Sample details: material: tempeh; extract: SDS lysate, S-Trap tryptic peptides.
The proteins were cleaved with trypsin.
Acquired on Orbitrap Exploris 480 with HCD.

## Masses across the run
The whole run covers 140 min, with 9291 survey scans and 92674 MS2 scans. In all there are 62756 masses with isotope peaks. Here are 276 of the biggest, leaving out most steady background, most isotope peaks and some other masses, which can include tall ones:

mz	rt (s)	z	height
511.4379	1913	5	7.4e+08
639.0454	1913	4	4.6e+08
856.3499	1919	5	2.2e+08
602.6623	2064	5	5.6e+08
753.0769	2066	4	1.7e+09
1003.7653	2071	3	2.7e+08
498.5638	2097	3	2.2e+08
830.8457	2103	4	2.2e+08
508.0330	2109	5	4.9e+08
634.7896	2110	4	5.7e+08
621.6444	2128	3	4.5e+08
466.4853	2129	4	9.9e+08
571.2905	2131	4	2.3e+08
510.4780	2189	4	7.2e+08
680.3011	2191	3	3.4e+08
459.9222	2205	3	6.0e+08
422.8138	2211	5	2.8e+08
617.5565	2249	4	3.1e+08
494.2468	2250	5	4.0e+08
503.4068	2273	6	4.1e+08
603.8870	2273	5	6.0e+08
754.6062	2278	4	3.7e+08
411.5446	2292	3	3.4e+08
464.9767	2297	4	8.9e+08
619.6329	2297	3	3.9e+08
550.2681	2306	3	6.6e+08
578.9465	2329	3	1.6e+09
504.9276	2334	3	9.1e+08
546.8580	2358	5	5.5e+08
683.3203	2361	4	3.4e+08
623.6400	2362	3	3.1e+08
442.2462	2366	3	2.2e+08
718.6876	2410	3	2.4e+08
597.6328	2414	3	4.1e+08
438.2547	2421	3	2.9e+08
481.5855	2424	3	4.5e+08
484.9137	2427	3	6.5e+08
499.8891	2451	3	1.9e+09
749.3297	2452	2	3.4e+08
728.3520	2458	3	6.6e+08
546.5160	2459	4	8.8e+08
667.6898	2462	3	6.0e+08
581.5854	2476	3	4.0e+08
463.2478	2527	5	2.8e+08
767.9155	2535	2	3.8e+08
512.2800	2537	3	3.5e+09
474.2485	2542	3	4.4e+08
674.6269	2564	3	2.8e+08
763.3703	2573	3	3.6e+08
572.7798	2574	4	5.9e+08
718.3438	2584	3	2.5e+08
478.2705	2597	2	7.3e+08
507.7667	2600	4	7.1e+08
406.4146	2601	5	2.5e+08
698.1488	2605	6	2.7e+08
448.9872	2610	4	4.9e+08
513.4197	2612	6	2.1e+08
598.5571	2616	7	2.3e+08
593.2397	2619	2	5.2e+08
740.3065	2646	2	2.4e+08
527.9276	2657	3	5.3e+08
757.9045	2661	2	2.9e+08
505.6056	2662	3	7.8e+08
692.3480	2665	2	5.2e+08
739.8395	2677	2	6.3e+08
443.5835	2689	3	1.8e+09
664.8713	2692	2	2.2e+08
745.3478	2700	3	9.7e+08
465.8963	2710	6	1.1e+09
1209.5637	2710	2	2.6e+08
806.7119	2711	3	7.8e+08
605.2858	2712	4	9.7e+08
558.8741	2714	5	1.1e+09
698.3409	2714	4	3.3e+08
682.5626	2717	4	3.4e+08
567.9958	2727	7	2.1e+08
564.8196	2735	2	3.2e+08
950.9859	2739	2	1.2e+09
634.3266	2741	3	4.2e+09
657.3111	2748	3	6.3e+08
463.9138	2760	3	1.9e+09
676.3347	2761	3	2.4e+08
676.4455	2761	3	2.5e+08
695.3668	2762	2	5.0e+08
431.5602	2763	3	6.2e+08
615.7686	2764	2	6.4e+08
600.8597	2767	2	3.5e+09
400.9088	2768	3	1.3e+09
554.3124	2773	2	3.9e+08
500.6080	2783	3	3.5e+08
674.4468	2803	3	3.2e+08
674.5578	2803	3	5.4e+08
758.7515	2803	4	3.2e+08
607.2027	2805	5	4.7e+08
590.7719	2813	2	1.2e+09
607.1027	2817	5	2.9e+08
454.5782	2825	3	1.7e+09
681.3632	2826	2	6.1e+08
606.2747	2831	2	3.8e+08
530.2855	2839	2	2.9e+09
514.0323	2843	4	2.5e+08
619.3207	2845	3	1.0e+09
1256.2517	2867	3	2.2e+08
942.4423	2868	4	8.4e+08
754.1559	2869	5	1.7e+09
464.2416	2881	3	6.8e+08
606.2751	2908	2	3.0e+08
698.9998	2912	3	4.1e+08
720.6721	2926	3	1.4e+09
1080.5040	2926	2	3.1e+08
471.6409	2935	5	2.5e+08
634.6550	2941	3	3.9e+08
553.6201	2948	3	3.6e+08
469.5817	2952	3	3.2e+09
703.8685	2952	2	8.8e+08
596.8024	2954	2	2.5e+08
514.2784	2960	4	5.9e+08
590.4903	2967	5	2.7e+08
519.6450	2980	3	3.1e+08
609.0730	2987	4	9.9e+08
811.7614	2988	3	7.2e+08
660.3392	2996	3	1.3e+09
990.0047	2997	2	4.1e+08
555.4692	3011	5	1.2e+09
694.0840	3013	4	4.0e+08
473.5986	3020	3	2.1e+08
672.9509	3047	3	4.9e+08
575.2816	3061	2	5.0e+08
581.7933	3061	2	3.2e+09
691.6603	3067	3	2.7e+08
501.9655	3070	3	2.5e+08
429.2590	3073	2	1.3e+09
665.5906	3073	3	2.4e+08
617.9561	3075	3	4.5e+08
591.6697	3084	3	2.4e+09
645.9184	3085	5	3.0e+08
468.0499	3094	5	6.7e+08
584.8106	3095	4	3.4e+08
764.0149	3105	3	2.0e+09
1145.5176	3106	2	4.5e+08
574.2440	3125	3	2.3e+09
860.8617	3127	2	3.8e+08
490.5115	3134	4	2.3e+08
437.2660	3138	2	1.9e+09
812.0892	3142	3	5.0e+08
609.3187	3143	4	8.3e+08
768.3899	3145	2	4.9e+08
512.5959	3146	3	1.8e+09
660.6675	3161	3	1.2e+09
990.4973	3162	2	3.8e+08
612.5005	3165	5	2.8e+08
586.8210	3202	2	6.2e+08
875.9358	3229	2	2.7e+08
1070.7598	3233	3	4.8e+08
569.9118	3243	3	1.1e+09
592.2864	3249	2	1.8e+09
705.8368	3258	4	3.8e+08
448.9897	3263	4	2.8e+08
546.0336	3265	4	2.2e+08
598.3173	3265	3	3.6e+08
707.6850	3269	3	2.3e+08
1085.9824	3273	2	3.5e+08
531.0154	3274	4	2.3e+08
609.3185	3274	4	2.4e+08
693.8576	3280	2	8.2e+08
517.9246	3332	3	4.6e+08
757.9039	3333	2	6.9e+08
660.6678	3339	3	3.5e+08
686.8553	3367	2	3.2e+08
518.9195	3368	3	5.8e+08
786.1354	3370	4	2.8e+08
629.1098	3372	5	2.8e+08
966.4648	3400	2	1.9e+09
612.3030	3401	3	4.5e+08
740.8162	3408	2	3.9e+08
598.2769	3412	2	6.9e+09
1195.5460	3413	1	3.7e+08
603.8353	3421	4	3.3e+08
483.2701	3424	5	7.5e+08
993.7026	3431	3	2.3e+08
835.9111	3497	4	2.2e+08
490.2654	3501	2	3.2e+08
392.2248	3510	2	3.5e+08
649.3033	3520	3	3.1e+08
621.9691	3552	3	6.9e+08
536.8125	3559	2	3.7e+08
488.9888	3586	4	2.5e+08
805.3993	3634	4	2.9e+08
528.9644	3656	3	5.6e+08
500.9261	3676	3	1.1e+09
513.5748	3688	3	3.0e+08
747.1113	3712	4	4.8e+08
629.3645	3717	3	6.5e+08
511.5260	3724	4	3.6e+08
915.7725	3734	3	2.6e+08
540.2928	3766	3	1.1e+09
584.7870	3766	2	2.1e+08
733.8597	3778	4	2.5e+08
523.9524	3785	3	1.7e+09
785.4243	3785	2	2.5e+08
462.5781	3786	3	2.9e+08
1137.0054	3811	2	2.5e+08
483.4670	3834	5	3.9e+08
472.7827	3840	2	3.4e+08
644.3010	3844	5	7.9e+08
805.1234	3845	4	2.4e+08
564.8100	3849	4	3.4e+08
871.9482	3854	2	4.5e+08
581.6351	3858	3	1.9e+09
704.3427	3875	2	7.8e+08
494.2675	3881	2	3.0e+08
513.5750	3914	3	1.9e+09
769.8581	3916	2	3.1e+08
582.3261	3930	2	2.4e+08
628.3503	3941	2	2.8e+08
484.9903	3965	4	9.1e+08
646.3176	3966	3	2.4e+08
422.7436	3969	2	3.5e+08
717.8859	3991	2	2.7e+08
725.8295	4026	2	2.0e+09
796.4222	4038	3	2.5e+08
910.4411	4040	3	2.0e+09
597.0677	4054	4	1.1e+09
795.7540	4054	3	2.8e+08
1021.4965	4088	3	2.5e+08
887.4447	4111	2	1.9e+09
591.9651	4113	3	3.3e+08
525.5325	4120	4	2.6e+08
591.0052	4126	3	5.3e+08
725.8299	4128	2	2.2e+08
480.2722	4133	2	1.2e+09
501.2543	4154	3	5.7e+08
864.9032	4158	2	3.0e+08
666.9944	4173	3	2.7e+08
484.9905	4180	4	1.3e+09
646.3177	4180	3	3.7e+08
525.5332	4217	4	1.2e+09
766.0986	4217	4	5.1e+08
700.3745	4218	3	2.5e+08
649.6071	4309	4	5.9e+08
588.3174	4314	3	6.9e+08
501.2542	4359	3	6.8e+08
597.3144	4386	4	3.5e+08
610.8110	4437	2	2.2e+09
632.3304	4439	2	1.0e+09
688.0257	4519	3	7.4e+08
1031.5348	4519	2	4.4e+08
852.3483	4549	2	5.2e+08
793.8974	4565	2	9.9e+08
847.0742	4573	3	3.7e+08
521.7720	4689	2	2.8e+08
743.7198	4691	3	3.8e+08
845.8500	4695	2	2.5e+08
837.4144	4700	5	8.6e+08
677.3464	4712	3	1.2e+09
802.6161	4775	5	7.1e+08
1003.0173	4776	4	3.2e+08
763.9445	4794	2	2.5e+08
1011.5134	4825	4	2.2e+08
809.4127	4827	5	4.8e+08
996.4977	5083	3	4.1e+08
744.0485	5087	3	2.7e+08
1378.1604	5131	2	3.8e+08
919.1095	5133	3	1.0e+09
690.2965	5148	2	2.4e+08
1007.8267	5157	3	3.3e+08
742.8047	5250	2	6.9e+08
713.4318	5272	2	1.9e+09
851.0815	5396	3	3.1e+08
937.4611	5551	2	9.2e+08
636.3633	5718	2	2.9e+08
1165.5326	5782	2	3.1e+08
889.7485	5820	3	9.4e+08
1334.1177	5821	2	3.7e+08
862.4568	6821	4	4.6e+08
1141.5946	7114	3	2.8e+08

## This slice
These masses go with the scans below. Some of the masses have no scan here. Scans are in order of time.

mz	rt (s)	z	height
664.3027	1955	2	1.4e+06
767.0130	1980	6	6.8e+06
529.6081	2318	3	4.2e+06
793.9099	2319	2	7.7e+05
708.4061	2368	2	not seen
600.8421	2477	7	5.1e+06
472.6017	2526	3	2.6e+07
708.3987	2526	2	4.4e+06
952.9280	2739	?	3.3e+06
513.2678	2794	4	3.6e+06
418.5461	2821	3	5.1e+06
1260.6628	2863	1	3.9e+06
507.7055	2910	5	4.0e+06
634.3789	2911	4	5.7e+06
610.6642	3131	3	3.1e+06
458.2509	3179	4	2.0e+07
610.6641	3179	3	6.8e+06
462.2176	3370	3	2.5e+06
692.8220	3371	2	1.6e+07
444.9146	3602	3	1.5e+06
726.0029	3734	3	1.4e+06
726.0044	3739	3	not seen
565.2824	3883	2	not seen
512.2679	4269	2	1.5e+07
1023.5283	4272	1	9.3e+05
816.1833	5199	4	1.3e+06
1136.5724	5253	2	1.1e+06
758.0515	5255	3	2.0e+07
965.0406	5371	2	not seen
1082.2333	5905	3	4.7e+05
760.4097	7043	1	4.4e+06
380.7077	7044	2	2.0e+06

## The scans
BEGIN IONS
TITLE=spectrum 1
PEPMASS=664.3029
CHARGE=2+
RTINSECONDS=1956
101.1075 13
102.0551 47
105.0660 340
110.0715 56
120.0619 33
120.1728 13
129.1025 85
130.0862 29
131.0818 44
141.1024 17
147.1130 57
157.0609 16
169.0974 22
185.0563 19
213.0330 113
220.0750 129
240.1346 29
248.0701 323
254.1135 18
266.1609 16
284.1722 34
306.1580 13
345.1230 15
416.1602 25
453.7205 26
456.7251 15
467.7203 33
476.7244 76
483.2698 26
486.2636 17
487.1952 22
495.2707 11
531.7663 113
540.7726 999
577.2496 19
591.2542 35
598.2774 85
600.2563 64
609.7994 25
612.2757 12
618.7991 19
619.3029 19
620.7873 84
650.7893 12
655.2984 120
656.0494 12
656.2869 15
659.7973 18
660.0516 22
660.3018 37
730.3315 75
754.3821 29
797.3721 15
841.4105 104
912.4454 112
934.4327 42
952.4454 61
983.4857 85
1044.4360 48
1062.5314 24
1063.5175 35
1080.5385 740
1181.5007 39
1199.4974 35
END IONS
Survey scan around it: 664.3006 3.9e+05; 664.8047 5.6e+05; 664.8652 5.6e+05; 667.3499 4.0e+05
Ion assignments: Imm-K (101.11) | Imm-H (110.07) | y1-H2O (129.10) | y1-NH3 (130.09) | PA-CO internal (141.10) | y1 (147.11) | PA internal (169.10) | a2 (220.08) | PAA internal (240.13) | b2 (248.07) | y2-H2O (266.16) | y2 (284.17) | b3 (345.12) | b4 (416.16) | y8++ (456.73) | PAASR internal (483.27) | b5 (487.20) | y10-H2O++ (531.77) | y10++ (540.77) | b11++ (591.25) | y5 (598.28) | y11-NH3++ (612.28) | y11++ (620.79) | p-H2O++ (655.30) | b7 (730.33) | y6 (754.38) | y7 (841.41) | y8 (912.45) | y9 (983.49) | b10 (1044.44) | y10-H2O (1062.53) | y10-NH3 (1063.52) | y10 (1080.54) | b11 (1181.50)
Plausible peptides:
1. SC[+57.0215]PAASRPGC[+57.0215]HK (0.99)

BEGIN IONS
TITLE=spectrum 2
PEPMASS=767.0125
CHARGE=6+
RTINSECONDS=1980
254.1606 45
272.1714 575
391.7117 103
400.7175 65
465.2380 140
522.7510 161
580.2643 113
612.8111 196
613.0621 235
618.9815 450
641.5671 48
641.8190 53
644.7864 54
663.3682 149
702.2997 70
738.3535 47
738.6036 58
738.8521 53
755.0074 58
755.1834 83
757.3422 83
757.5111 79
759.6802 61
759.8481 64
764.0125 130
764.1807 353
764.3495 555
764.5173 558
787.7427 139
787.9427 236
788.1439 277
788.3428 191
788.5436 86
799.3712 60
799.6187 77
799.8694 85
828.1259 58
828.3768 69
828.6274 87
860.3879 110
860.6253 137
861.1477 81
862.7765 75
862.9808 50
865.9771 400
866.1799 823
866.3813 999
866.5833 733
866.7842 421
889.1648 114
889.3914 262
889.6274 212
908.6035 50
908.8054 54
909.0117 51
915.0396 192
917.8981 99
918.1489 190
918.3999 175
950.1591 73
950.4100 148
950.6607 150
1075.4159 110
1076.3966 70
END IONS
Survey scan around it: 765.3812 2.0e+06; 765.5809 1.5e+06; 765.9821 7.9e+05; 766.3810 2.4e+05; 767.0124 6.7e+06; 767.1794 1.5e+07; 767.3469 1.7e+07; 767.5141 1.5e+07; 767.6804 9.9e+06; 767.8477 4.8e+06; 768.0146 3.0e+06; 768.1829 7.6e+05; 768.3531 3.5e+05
Ion assignments: no assignments
Plausible peptides: no reliable match

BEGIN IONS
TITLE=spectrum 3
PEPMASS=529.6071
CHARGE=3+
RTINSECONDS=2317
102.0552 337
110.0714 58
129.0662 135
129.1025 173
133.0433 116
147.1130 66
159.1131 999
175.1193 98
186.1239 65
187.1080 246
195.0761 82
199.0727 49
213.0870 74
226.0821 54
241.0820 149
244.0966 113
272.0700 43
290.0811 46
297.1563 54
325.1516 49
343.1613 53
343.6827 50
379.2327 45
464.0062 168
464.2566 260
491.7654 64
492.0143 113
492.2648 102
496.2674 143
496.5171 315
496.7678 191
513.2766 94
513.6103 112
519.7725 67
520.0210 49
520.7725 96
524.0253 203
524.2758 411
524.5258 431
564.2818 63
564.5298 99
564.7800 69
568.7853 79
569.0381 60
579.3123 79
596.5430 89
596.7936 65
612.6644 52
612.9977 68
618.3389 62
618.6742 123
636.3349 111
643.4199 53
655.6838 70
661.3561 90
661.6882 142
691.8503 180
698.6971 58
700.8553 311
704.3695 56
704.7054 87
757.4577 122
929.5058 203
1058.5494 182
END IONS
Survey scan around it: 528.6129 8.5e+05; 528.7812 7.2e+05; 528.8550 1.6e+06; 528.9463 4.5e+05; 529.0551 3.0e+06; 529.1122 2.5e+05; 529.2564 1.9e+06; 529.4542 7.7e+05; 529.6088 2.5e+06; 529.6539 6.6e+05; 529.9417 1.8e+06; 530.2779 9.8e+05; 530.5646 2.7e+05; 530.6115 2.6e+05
Ion assignments: Imm-E (102.06) | y1-H2O (129.10) | y1 (147.11) | a2 (159.11) | b2 (187.11) | VEN-H2O internal (325.15) | VEN internal (343.16) | y8++ (379.23) | y11-H2O++ (520.77) | y12++ (579.31) | y13++ (636.33) | y6 (643.42) | y14-H2O++ (691.85) | y14++ (700.86) | y8 (757.46) | y10 (929.51) | y11 (1058.55)
Plausible peptides:
1. SVENVEGN[+0.9840]GGPGTIKK (0.98)

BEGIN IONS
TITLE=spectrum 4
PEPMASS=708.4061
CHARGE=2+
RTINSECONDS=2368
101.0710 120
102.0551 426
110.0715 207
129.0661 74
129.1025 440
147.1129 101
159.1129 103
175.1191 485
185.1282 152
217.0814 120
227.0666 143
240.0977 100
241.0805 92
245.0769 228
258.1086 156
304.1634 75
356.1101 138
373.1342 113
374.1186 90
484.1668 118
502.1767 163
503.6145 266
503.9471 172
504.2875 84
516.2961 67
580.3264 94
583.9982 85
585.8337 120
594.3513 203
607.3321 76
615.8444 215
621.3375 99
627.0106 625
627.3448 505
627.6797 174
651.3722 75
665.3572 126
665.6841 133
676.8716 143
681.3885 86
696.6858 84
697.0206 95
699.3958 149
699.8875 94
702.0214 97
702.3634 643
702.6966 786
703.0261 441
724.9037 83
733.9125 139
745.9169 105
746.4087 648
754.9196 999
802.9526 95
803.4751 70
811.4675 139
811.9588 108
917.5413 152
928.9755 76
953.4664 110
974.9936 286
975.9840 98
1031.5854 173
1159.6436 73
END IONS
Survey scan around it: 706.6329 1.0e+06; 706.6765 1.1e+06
Ion assignments: y1-H2O (129.10) | y1 (147.11) | b2 (185.13) | y11++ (516.30) | y13++ (580.33) | y14-NH3++ (607.33) | y14++ (615.84) | p-NH3++ (699.40) | y10 (917.54) | y11 (1031.59) | y13 (1159.64)
Plausible peptides:
1. LAAGANGGSAGKLTVK isolated at M+1 (0.85)

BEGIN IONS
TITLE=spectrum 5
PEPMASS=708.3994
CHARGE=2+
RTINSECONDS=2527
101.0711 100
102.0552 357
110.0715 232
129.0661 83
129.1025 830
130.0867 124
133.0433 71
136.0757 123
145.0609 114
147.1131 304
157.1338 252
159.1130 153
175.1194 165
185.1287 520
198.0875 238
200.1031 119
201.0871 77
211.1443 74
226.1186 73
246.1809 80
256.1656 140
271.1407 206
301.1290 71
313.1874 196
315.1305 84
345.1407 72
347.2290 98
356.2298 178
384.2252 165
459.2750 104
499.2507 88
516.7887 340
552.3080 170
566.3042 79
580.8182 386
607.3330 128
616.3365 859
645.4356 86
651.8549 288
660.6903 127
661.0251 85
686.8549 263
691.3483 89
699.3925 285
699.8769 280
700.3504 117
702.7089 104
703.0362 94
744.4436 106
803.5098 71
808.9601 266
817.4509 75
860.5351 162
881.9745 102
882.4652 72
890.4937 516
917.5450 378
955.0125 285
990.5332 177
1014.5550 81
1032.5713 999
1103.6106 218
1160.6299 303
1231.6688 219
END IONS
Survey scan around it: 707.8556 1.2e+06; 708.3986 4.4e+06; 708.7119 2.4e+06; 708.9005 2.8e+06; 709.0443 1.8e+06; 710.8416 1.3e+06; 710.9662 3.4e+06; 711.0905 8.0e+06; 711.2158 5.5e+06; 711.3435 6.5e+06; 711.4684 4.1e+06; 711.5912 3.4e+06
Ion assignments: AG-CO internal (101.07) | AG internal (129.07) | y1-H2O (129.10) | y1-NH3 (130.09) | GS internal (145.06) | y1 (147.11) | a2 (157.13) | b2 (185.13) | AAG internal (200.10) | y2 (246.18) | b3 (256.17) | AAGA internal (271.14) | b4 (313.19) | AGAN[+0.9840] internal (315.13) | y3 (347.23) | a5 (356.23) | b5 (384.23) | y10++ (459.28) | b6 (499.25) | y11++ (516.79) | y12++ (552.31) | y13++ (580.82) | y14-H2O++ (607.33) | y14++ (616.34) | y6 (645.44) | y15++ (651.85) | p-H2O++ (699.39) | y10 (917.55) | y11-H2O (1014.56) | y11 (1032.57) | y12 (1103.61) | y13 (1160.63) | y14 (1231.67)
Plausible peptides:
1. LAAGAN[+0.9840]GGSAGKLTVK (0.99)

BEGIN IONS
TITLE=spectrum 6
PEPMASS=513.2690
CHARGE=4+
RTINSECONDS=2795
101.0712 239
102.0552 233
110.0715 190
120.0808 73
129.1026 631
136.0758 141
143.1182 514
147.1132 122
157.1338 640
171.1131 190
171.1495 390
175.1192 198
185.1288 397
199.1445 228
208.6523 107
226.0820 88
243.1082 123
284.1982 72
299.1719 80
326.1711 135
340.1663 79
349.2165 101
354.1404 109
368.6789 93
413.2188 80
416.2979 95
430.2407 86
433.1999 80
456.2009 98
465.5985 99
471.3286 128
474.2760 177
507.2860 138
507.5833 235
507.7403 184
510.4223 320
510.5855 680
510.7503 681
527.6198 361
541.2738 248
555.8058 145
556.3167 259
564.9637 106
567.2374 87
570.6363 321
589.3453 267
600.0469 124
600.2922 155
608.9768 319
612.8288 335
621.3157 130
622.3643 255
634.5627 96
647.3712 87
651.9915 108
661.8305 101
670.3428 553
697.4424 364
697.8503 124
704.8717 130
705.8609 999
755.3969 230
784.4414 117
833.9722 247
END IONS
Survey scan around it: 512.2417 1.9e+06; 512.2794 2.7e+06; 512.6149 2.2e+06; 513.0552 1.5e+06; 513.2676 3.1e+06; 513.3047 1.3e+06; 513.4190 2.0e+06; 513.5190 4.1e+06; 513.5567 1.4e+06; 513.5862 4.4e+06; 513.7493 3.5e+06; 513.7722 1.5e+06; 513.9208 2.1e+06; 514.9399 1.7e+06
Ion assignments: Imm-Q (101.07) | Imm-Y (136.08) | a2 (143.12) | b2 (171.11) | y1 (175.12) | y3++ (208.65) | b3 (299.17) | PDL internal (326.17) | b4 (413.22) | y3 (416.30) | y7++ (474.28) | b5 (541.27) | y8++ (555.81) | y9++ (612.83) | y10-NH3++ (661.83) | y10++ (670.34) | y11++ (705.86) | y12++ (755.40)
Plausible peptides:
1. AVQNQVADNYYRPDLKR (0.99)

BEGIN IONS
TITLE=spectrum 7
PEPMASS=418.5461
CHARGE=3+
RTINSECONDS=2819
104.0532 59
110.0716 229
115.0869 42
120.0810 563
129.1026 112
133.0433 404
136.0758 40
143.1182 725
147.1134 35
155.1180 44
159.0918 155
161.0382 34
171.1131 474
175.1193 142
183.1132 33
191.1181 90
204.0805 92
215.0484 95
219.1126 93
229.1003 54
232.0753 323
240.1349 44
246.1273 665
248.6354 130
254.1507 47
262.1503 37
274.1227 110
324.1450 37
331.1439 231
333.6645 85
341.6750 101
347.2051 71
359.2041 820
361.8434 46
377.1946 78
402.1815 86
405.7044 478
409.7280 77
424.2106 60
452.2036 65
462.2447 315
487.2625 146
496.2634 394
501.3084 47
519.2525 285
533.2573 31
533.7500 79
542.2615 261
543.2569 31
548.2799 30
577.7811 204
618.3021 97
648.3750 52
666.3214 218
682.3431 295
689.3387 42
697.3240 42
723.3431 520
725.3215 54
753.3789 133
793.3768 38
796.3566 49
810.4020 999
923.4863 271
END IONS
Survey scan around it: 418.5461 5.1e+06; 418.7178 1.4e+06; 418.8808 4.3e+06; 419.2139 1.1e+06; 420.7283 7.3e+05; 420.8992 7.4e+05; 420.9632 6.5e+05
Ion assignments: Imm-H (110.07) | Imm-C(cam) (133.04) | a2 (143.12) | Imm-W (159.09) | b2 (171.11) | y1 (175.12) | AC[+57.0215]-CO internal (204.08) | AC[+57.0215] internal (232.08) | C[+57.0215]I-CO internal (246.13) | y4++ (248.64) | C[+57.0215]I internal (274.12) | WH internal (324.15) | b3 (331.14) | y5++ (341.68) | y3 (359.20) | y9+++ (361.84) | y6++ (377.19) | AC[+57.0215]IG internal (402.18) | y7++ (405.70) | GAWH internal (452.20) | y8++ (462.24) | y4 (496.26) | y9-NH3++ (533.75) | y9++ (542.26) | y10++ (577.78) | y5 (682.34) | y6 (753.38) | y7-NH3 (793.38) | y7 (810.40) | y8 (923.49)
Plausible peptides:
1. VAC[+57.0215]IGAWHP[+15.9949]AR (0.65)

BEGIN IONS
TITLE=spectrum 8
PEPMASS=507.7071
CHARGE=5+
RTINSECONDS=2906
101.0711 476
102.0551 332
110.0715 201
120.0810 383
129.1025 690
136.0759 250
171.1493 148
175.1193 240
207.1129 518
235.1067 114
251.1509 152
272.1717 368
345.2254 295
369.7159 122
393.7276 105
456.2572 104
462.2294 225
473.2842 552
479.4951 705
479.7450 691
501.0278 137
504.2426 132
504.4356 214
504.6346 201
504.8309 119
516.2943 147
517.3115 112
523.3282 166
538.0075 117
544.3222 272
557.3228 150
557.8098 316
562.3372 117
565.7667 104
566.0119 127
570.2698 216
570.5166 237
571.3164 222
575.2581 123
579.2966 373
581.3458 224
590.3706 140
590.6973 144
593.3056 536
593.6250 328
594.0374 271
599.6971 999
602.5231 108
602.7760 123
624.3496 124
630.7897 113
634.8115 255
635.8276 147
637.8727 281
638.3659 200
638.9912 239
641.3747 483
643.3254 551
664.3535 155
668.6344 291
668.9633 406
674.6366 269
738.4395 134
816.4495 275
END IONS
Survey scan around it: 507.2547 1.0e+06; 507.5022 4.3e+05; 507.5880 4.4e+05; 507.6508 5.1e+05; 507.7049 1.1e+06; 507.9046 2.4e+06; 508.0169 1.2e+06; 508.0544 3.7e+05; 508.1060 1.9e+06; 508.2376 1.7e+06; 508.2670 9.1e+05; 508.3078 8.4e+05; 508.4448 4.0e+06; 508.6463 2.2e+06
Ion assignments: Imm-Q (101.07) | y1 (175.12) | y3 (345.23) | y7++ (369.72) | y4-NH3 (456.26) | y4 (473.28) | b10++ (517.31) | PSKPL internal (523.33) | y5 (544.32) | b11++ (581.35) | b17+++ (599.70) | b6 (624.35) | y6 (641.37)
Plausible peptides:
1. KAPAQQIKPAQLPSKPLPPAQAVR (0.90)

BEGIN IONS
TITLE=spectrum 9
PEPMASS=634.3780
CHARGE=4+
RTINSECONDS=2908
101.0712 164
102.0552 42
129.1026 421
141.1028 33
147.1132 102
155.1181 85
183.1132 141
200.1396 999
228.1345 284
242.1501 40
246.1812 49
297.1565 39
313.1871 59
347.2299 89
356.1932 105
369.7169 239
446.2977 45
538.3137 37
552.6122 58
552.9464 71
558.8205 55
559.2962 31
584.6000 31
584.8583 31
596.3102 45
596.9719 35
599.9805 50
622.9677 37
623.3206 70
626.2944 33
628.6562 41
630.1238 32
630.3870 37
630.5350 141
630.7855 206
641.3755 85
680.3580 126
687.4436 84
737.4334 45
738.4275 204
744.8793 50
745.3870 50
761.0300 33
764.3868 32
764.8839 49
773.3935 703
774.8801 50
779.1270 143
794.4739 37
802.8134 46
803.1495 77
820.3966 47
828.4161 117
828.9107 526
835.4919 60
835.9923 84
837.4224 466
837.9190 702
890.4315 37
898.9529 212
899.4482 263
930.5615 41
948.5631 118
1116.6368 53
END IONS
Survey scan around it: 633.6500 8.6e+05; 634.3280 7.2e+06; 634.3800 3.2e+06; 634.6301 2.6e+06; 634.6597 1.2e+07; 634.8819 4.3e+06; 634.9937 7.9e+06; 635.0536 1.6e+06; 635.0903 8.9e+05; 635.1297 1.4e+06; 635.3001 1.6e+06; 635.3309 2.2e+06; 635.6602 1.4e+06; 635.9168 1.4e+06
Ion assignments: Imm-Q (101.07) | b2-NH3 (183.11) | b2 (200.14) | PAQ internal (297.16) | AQL internal (313.19) | y7++ (369.72) | y22++++ (584.60) | p-NH3++++ (630.12) | y6 (641.38) | b7 (737.43) | y7 (738.43) | y22+++ (779.13) | y23+++ (802.81) | y23+++ isotope (803.15) | y16++ (835.49) | y16++ isotope (835.99) | y9 (948.56)
Plausible peptides:
1. KAPAQQIKPAQLPSKPLPPAQAVR (0.90)
Probably mixed in: NLQGENEGEDKGAIVTVK (3+, m/z 634.33): y1 (147.11) | b2 (228.13) | y2 (246.18) | y3 (347.23) | b3 (356.19) | y4 (446.30) | y7 (687.44) | y9 (930.56)

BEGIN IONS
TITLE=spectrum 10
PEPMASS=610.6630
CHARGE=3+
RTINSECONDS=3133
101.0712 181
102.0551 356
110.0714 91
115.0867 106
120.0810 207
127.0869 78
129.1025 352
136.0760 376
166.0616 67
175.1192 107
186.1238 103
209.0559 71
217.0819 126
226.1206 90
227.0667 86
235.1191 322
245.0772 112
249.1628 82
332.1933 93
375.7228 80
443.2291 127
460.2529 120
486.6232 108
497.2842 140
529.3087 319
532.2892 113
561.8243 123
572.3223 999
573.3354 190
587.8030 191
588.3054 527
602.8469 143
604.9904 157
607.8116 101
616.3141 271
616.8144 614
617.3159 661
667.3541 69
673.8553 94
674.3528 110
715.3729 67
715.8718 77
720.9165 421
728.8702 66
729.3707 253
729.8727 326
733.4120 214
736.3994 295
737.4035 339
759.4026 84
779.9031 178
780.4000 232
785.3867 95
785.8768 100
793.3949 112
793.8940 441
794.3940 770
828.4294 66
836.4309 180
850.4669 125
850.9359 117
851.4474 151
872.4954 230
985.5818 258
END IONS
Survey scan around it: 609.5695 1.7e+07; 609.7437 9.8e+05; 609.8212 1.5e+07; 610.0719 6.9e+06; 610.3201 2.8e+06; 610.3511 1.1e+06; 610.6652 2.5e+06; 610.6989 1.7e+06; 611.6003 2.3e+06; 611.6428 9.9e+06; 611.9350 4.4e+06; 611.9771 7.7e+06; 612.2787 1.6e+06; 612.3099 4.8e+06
Ion assignments: Imm-Q (101.07) | Imm-E (102.06) | Imm-F (120.08) | y1 (175.12) | a2 (217.08) | b2-H2O (227.07) | b2 (245.08) | y6++ (375.72) | y12+++ (486.62) | y4 (497.28) | y13+++ (529.31) | y14+++ (572.32) | y10++ (602.85) | p-NH3+++ (604.99) | b11++ (667.35) | b12++ (715.87) | y12-NH3++ (720.92) | y6-NH3 (733.41) | b13++ (779.90) | b13++ isotope (780.40) | b14++ (828.43) | b7 (836.43)
Plausible peptides:
1. DEQPRPIPFPRPQPR (0.99)

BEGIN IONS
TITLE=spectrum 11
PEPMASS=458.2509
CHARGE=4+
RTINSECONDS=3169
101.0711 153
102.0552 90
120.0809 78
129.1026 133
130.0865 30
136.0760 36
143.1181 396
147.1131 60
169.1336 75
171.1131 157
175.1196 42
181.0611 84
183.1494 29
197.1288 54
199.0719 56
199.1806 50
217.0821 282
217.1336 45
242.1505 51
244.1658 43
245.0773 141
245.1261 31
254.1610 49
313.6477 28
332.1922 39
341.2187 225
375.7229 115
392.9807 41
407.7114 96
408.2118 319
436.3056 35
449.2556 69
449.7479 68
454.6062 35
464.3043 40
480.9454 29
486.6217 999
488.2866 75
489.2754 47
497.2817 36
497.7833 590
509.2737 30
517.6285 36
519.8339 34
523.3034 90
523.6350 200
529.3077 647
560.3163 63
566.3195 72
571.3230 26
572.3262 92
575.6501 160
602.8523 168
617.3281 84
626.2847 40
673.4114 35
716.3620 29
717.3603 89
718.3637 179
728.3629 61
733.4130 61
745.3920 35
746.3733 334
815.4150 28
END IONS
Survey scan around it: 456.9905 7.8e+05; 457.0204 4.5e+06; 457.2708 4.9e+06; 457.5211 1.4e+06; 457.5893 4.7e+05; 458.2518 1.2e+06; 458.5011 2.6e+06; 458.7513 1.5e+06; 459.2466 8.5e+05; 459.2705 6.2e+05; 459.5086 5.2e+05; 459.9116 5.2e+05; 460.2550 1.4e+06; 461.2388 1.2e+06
The same neutral mass as scan 10, in a different charge state. The peaks in common include that scan's b2, y1, y4, y6++, y10++, y12+++, y13+++ and y14+++.
Ion assignments: Imm-Q (101.07) | Imm-E (102.06) | Imm-F (120.08) | y1 (175.12) | a2 (217.08) | b2 (245.08) | y2-H2O (254.16) | b5++ (313.65) | y8+++ (332.19) | y6++ (375.72) | y7++ (449.26) | y12+++ (486.62) | y8-NH3++ (489.28) | y4 (497.28) | y8++ (497.78) | y13+++ (529.31) | y14+++ (572.33) | y10++ (602.85) | b5 (626.28) | y6-NH3 (733.41)
Plausible peptides:
1. DEQPRPIPFPRPQPR (0.99)

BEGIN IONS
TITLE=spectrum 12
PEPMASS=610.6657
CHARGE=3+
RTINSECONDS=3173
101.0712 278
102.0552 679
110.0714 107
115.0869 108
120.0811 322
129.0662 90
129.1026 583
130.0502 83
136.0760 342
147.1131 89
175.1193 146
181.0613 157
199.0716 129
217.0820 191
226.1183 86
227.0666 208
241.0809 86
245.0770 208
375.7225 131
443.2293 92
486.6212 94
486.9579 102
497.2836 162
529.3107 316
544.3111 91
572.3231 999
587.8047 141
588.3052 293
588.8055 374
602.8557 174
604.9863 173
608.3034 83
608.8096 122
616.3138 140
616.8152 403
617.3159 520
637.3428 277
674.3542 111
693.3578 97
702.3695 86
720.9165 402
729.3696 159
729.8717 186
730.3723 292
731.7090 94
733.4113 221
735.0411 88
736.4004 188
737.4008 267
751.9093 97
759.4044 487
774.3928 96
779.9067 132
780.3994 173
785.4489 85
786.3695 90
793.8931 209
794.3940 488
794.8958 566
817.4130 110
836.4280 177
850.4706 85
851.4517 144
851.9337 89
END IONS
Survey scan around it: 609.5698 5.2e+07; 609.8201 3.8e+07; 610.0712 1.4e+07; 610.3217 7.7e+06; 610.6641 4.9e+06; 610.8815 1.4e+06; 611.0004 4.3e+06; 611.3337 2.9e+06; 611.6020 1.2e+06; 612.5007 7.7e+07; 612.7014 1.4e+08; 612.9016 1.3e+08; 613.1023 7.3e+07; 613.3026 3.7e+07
The same neutral mass as scan 11, at another charge and at about the same time. The peaks in common include scan 11's b2, y1, y4, y6++, y10++, y12+++, y13+++ and y14+++.
Ion assignments: Imm-Q (101.07) | Imm-E (102.06) | Imm-F (120.08) | y1 (175.12) | a2 (217.08) | b2-H2O (227.07) | b2 (245.08) | y6++ (375.72) | y12+++ (486.62) | y12+++ isotope (486.96) | y4 (497.28) | y13+++ (529.31) | y14+++ (572.32) | y10++ (602.86) | p-NH3+++ (604.99) | y12-NH3++ (720.92) | y6-NH3 (733.41) | b13++ (779.91) | b7 (836.43)
Plausible peptides:
1. DEQPRPIPFPRPQPR (0.99)

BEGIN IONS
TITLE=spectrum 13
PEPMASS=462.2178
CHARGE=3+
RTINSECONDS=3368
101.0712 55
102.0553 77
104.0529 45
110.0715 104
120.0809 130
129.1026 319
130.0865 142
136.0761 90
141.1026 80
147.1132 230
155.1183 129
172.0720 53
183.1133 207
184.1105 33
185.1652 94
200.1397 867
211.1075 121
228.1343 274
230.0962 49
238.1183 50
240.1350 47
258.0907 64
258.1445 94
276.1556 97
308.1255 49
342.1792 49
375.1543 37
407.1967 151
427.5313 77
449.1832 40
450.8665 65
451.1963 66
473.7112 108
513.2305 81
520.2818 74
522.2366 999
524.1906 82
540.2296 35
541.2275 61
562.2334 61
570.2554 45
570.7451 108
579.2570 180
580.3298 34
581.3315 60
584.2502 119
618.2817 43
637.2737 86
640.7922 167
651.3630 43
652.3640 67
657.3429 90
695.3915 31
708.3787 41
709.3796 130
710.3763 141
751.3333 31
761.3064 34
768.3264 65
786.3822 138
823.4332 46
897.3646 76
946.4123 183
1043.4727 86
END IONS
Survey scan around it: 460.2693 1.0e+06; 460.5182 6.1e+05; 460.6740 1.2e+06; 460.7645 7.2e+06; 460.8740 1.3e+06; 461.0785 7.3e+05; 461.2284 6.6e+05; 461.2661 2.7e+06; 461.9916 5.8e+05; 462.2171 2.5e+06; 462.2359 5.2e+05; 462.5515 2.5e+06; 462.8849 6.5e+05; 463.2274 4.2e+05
Ion assignments: Imm-E (102.06) | Imm-M (104.05) | Imm-H (110.07) | y1-H2O (129.10) | y1-NH3 (130.09) | y1 (147.11) | a2 (200.14) | b2-NH3 (211.11) | b2 (228.13) | PC[+57.0215]-CO internal (230.10) | PC[+57.0215] internal (258.09) | y2-H2O (258.14) | y2 (276.16) | b3 (342.18) | y3 (407.20) | y7++ (473.71) | y8-H2O++ (513.23) | y4 (520.28) | y8++ (522.24) | PC[+57.0215]EH internal (524.19) | y9-H2O++ (570.26) | y9-NH3++ (570.75) | y9++ (579.26) | PC[+57.0215]EHI internal (637.27) | y5 (657.34) | y6 (786.38) | y7 (946.41) | y8 (1043.47)
Plausible peptides:
1. NLNPC[+57.0215]EHIMEK (0.99)

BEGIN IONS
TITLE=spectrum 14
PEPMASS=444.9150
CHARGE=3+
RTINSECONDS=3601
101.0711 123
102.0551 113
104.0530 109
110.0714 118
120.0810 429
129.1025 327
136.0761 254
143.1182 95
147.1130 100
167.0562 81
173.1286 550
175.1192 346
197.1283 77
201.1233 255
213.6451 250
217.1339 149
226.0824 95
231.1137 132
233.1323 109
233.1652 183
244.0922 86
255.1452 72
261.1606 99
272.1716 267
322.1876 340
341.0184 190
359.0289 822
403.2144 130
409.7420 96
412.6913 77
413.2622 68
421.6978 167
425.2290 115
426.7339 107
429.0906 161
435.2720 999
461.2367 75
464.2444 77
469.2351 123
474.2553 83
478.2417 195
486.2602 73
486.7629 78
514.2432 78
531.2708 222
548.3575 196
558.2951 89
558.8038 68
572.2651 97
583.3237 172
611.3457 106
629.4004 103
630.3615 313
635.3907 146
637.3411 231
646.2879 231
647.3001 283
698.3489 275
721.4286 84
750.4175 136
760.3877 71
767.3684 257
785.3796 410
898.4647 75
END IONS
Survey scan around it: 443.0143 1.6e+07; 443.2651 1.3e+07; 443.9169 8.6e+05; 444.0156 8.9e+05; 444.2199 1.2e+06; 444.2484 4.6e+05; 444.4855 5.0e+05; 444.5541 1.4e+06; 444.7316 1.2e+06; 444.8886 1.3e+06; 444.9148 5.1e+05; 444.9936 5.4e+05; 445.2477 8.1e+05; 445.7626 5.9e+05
Ion assignments: Imm-E (102.06) | Imm-F (120.08) | y1 (175.12) | y2 (322.19) | y3 (435.27) | y4 (548.36) | b5 (583.32) | y5 (635.39) | b6 (698.35) | y6 (750.42) | b7-H2O (767.37) | b7 (785.38) | b8 (898.46)
Plausible peptides:
1. LRSPEDSIIFR (0.99)

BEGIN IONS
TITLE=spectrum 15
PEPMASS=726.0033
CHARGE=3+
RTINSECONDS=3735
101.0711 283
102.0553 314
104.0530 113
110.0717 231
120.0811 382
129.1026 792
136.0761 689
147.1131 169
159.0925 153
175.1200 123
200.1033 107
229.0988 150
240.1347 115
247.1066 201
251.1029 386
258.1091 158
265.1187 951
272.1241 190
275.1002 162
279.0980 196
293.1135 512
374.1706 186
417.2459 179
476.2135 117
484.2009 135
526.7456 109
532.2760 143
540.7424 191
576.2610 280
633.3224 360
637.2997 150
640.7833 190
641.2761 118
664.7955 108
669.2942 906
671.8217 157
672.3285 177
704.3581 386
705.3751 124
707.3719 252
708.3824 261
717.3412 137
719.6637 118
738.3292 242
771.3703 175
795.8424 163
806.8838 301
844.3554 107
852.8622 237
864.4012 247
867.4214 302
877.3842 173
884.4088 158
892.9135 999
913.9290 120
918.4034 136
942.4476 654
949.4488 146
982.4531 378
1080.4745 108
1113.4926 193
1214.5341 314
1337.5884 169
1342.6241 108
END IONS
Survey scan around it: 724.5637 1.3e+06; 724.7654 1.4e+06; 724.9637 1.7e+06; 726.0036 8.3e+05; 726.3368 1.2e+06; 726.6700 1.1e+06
Ion assignments: Imm-Q (101.07) | a1 (102.06) | Imm-M (104.05) | y1-H2O (129.10) | Imm-Y (136.08) | y1 (147.11) | AQ internal (200.10) | DY-CO internal (251.10) | DAA internal (258.11) | a2 (265.12) | VGD internal (272.12) | b2-H2O (275.10) | DY internal (279.10) | b2 (293.11) | b3-H2O (374.17) | y4 (417.25) | y5 (532.28) | y6 (633.32) | y12++ (671.82) | y12++ isotope (672.33) | y7 (704.36) | y14++ (771.37) | y15++ (806.88) | y16++ (864.40) | y8 (867.42) | y17-NH3++ (884.41) | y17++ (892.91) | y18++ (942.45) | y9 (982.45) | y10 (1113.49) | y11 (1214.53) | y12 (1342.62)
Plausible peptides:
1. EYVGDAAQKTMDYATDAAQK (0.99)

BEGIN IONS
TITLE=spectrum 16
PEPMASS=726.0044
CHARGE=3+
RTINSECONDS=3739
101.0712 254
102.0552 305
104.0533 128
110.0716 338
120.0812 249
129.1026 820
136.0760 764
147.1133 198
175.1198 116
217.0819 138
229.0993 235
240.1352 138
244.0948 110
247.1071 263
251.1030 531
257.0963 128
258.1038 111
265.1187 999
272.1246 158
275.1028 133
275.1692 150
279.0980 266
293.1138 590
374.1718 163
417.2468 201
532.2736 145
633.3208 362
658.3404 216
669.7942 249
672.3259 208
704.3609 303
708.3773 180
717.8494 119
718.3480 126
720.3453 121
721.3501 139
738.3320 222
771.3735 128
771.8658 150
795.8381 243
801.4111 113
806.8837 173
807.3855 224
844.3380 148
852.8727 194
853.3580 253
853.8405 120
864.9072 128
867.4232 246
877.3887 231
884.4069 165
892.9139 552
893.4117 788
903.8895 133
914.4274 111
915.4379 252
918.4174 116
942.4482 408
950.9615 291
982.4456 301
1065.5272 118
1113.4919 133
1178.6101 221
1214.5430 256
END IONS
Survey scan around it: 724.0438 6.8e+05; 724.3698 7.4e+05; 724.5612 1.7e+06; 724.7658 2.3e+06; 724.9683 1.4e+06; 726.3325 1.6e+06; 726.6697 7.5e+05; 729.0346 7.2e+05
The same precursor as scan 15 and at about the same time. Shared peaks include that scan's y8, y9, y10, y11, y14++, y15++, y17++ and y18++.
Ion assignments: Imm-Q (101.07) | a1 (102.06) | Imm-M (104.05) | y1-H2O (129.10) | Imm-Y (136.08) | y1 (147.11) | TD internal (217.08) | GDA internal (244.09) | DY-CO internal (251.10) | a2 (265.12) | VGD internal (272.12) | b2-H2O (275.10) | y2 (275.17) | DY internal (279.10) | b2 (293.11) | b3-H2O (374.17) | y4 (417.25) | y5 (532.27) | y6 (633.32) | y7 (704.36) | y14++ (771.37) | y15++ (806.88) | y15++ isotope (807.39) | y8 (867.42) | y17-NH3++ (884.41) | y17++ (892.91) | y17++ isotope (893.41) | y18++ (942.45) | y9 (982.45) | y10 (1113.49) | y11 (1214.54)
Plausible peptides:
1. EYVGDAAQKTMDYATDAAQK (0.99)

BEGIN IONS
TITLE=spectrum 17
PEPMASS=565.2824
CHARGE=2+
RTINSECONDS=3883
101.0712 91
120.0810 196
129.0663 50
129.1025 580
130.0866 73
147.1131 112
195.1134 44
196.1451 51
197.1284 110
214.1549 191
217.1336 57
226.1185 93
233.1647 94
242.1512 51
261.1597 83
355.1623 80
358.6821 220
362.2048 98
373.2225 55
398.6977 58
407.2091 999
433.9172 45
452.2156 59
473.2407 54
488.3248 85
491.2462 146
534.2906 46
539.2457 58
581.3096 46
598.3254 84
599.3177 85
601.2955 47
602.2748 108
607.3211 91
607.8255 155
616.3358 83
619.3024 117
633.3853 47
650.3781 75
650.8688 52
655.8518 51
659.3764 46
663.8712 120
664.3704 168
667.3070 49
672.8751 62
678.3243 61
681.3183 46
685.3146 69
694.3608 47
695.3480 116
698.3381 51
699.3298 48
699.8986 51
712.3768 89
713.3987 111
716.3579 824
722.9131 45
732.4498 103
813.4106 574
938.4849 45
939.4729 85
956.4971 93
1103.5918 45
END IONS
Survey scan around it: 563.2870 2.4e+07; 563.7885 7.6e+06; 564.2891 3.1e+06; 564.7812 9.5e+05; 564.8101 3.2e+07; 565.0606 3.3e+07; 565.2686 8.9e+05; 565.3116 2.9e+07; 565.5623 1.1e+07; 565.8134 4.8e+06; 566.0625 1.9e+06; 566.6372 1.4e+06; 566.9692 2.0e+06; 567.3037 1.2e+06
Ion assignments: Imm-Q (101.07) | Imm-F (120.08) | y1-H2O (129.10) | y1-NH3 (130.09) | y1 (147.11) | y3 (362.20) | b5 (607.32)
Plausible peptides:
1. KFLMSC[+57.0215]QSK isolated at M+1 (0.35)

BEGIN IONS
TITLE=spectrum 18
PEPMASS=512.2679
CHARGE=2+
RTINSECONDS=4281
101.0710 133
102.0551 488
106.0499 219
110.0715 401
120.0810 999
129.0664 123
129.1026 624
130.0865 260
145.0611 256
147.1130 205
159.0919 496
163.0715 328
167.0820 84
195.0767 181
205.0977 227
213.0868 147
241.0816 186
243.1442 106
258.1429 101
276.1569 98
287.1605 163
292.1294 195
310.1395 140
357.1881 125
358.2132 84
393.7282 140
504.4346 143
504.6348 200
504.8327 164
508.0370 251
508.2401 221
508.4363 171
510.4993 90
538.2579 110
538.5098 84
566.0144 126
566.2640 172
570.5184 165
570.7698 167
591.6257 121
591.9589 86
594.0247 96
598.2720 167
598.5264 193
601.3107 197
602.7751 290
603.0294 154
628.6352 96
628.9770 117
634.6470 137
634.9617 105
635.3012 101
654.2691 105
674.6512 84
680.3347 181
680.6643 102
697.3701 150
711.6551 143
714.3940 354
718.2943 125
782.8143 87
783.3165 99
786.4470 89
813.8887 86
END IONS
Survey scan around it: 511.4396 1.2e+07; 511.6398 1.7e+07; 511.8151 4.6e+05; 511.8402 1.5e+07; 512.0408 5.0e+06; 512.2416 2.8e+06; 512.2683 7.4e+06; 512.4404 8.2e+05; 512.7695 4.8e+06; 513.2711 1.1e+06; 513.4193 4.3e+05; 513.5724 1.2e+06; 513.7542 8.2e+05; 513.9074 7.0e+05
Ion assignments: y1 (106.05) | Imm-F (120.08) | y2-H2O (145.06) | y2 (163.07) | b2 (243.14) | y3-H2O (292.13) | y3 (310.14) | b3 (357.19) | PFL internal (358.21) | b5 (601.31) | b6-NH3 (697.37) | b6 (714.39)
Plausible peptides:
1. NKNPFLFGS (0.99)

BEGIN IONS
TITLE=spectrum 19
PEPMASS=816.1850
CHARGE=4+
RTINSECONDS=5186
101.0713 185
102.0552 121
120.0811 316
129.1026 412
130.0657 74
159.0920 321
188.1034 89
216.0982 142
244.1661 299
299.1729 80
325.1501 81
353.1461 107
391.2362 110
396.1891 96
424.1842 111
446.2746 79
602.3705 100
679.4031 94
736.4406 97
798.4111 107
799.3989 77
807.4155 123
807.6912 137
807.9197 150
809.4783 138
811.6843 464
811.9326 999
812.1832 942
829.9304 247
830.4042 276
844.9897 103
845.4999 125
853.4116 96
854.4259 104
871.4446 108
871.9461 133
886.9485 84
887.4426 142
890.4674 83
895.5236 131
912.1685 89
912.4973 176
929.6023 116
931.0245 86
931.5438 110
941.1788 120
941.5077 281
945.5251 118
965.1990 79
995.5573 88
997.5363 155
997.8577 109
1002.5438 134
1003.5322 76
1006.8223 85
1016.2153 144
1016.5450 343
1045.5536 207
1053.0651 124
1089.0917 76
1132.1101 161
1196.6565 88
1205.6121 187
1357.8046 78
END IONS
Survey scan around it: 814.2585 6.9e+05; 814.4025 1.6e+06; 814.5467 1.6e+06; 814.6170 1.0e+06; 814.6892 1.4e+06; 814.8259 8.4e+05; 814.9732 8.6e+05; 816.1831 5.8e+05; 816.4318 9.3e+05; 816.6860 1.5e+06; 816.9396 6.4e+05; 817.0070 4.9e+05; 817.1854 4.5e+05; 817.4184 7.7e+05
Ion assignments: a1 (101.07) | Imm-E (102.06) | Imm-F (120.08) | y1-H2O (129.10) | a2 (188.10) | b2 (216.10) | y2 (244.17) | b4-NH3 (353.15) | y3 (391.24) | b5-NH3 (424.18) | y13++ (679.40) | y15++ (809.48) | p-H2O++++ (811.68) | p-NH3++++ (811.93) | p-NH3++++ isotope (812.18) | y16++ (844.99) | b9-H2O (853.41) | y17++ (895.52) | y26+++ (912.17) | y26+++ isotope (912.50) | y9 (929.60) | y18++ (931.02) | y27+++ (941.18) | y27+++ isotope (941.51) | y19++ (995.56) | y30+++ (1016.22) | y30+++ isotope (1016.55) | y20++ (1053.07) | y22++ (1132.11) | y13 (1357.80)
Plausible peptides:
1. QSGPASTEIKSADEATAFIGENKVAIVGVFPK (0.90)

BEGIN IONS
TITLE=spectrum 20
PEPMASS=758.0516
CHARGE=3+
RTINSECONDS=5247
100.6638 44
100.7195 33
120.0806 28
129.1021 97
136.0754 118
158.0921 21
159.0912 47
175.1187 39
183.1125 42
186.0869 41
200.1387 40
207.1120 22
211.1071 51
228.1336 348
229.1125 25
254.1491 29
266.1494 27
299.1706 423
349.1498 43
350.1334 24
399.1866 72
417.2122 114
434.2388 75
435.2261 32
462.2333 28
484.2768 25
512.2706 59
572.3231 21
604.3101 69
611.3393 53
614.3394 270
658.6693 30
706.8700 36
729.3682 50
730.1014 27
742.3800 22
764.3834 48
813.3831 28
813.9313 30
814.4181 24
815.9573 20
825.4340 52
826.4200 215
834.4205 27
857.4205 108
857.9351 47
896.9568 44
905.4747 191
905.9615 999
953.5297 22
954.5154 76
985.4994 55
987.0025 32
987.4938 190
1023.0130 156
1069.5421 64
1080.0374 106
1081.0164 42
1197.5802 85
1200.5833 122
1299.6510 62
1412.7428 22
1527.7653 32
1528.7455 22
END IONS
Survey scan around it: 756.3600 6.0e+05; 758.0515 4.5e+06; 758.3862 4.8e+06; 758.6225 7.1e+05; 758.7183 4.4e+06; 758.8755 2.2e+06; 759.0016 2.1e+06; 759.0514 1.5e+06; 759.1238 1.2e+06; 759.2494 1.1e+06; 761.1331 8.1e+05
Ion assignments: Imm-Y (136.08) | y1-NH3 (158.09) | Imm-W (159.09) | y1 (175.12) | NA internal (186.09) | a2 (200.14) | b2-NH3 (211.11) | b2 (228.13) | GPV internal (254.15) | b3 (299.17) | NAY internal (349.15) | PSVD internal (399.19) | a4 (434.24) | b4 (462.23) | PSVDL internal (512.27) | PSVDLV internal (611.34) | y5 (614.34) | y12++ (706.87) | y6 (729.37) | y13++ (764.38) | y7 (826.42) | y16-H2O++ (896.96) | y16++ (905.96) | y8 (954.52) | y17++ (987.49) | y18++ (1023.01) | y9 (1069.54) | y19++ (1080.04) | y10 (1200.58) | y11 (1299.65) | y12 (1412.74) | y13 (1527.77)
Plausible peptides:
1. INAYPSVDLVMDKPN[+0.9840]GPVWR (0.99)

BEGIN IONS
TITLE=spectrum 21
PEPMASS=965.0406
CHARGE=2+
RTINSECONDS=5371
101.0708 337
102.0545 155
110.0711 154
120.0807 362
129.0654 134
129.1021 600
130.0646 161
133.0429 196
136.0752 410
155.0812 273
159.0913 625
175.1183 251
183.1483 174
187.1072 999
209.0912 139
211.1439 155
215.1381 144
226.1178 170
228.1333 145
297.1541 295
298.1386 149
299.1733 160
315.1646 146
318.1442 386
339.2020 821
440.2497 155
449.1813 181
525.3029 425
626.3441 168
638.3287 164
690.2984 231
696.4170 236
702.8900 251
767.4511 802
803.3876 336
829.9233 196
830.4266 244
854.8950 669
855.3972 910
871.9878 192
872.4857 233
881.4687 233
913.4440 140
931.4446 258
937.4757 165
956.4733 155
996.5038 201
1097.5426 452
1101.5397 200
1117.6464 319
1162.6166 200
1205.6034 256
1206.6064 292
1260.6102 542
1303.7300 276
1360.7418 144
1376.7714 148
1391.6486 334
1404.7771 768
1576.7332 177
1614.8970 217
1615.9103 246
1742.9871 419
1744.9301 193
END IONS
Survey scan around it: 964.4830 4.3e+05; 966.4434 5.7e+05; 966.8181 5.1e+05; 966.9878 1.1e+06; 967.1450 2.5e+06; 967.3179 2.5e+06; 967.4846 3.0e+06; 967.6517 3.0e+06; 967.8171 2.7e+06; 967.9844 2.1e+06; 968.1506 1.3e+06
Ion assignments: Imm-Q (101.07) | Imm-W (159.09) | y2 (187.11) | APG internal (226.12) | GVA internal (228.13) | y3-H2O (297.15) | y3-NH3 (298.14) | y3 (315.16) | PIQ internal (339.20) | TPIQ internal (440.25) | y5 (525.30) | y6 (626.34) | PGPVWT internal (638.33) | b7 (696.42) | b14++ (702.89) | b8 (767.45) | b17++ (871.99) | b17++ isotope (872.49) | b12 (1117.65) | y11 (1162.62) | b13 (1303.73) | a14 (1376.77) | b14 (1404.78) | b16 (1614.90) | b16 isotope (1615.91) | b17 (1742.99)
Plausible peptides:
1. GIRVNGVAPGPVWTPIQPA (0.90)

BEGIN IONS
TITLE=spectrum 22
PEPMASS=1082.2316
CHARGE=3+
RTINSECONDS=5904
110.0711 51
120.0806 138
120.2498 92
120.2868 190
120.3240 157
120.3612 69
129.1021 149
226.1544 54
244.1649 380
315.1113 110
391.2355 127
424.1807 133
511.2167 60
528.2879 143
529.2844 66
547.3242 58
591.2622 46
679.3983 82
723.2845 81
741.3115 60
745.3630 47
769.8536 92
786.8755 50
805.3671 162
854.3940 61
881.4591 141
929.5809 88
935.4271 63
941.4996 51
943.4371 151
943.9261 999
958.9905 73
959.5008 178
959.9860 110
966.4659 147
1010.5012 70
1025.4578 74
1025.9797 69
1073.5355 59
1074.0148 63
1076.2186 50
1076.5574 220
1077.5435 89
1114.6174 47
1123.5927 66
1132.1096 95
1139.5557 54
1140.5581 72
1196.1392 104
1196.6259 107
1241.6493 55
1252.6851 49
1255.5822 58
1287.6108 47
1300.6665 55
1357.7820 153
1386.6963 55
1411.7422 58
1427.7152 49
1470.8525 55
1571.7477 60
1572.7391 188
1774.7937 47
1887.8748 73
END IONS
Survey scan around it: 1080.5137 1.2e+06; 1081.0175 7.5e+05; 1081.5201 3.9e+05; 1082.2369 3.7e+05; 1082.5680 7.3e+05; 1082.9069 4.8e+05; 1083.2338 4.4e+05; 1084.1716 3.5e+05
Against scan 19, this peptide measures about 17.04 Da lighter. Shared peaks include that scan's y2, y3, y9, y13, y13++ and y22++.
Ion assignments: Imm-F (120.08) | y1-H2O (129.10) | y2-H2O (226.15) | y2 (244.16) | y3 (391.24) | b5 (424.18) | b6 (511.22) | y5 (547.32) | y13++ (679.40) | b8-H2O (723.28) | b8 (741.31) | b16-H2O++ (769.85) | b17-H2O++ (805.37) | b9 (854.39) | y9 (929.58) | p-H2O+++ (1076.22) | p-NH3+++ (1076.56) | y22-NH3++ (1123.59) | y22++ (1132.11) | b12 (1140.56) | y23++ (1196.14) | y24++ (1252.69) | b13 (1255.58) | y13 (1357.78) | b29++ (1427.72) | y14 (1470.85) | b18 (1774.79) | b19 (1887.87)
Plausible peptides:
1. [-17.0265]-QSGPASTEIKSADEATAFIGENKVAIVGVFPK (0.90)

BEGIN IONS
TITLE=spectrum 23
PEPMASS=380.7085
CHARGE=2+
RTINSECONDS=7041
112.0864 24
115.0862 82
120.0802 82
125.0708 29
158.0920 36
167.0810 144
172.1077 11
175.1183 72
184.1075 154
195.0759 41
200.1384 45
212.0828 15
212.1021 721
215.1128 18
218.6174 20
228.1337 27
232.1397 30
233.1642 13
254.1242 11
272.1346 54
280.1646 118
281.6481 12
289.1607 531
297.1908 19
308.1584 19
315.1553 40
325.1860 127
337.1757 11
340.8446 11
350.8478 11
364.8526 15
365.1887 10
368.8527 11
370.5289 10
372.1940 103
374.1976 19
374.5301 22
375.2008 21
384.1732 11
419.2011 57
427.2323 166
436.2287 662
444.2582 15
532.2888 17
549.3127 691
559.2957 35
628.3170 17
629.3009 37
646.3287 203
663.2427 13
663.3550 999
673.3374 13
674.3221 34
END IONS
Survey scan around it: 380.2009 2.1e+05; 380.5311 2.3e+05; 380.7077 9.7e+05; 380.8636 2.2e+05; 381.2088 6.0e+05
Ion assignments: Imm-R-NH3 (112.09) | Imm-F (120.08) | y1-NH3 (158.09) | y1 (175.12) | a2 (184.11) | b2-NH3 (195.08) | NL-CO internal (200.14) | b2 (212.10) | y2-NH3 (215.11) | y4++ (218.62) | NL internal (228.13) | y2 (232.14) | y3-NH3 (272.13) | y3 (289.16) | a3 (297.19) | b3-NH3 (308.16) | b3 (325.19) | p-NH3++ (372.19) | NLF internal (375.20) | y4-NH3 (419.20) | y4 (436.23) | y5-NH3 (532.29) | y5 (549.31) | y6-NH3 (646.33) | y6 (663.36)
Plausible peptides:
1. PNLFGGR (0.90)
2. PNIFGGR (0.10)
I/L variants: identical fragment masses.

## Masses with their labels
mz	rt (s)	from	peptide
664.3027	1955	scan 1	SC[+57.0215]PAASRPGC[+57.0215]HK
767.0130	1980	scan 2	not assigned
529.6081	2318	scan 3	SVENVEGN[+0.9840]GGPGTIKK
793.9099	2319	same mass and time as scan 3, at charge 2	SVENVEGN[+0.9840]GGPGTIKK
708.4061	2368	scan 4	LAAGANGGSAGKLTVK isolated at M+1
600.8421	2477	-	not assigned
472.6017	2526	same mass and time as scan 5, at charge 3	LAAGAN[+0.9840]GGSAGKLTVK
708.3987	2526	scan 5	LAAGAN[+0.9840]GGSAGKLTVK
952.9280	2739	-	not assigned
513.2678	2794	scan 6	AVQNQVADNYYRPDLKR
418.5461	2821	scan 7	VAC[+57.0215]IGAWHP[+15.9949]AR (uncertain)
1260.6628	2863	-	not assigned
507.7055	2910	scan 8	KAPAQQIKPAQLPSKPLPPAQAVR
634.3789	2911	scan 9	KAPAQQIKPAQLPSKPLPPAQAVR
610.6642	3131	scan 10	DEQPRPIPFPRPQPR
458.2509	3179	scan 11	DEQPRPIPFPRPQPR
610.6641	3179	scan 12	DEQPRPIPFPRPQPR
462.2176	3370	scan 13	NLNPC[+57.0215]EHIMEK
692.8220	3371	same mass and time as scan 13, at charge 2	NLNPC[+57.0215]EHIMEK
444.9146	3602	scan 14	LRSPEDSIIFR
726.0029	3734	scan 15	EYVGDAAQKTMDYATDAAQK
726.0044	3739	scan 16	EYVGDAAQKTMDYATDAAQK
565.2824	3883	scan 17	KFLMSC[+57.0215]QSK isolated at M+1 (only a guess)
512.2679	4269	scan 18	NKNPFLFGS
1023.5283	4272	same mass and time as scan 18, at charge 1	NKNPFLFGS
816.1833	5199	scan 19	QSGPASTEIKSADEATAFIGENKVAIVGVFPK
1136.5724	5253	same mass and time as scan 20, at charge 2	INAYPSVDLVMDKPN[+0.9840]GPVWR
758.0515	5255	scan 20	INAYPSVDLVMDKPN[+0.9840]GPVWR
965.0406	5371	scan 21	GIRVNGVAPGPVWTPIQPA
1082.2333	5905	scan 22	[-17.0265]-QSGPASTEIKSADEATAFIGENKVAIVGVFPK
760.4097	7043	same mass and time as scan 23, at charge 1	PNLFGGR
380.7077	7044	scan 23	PNLFGGR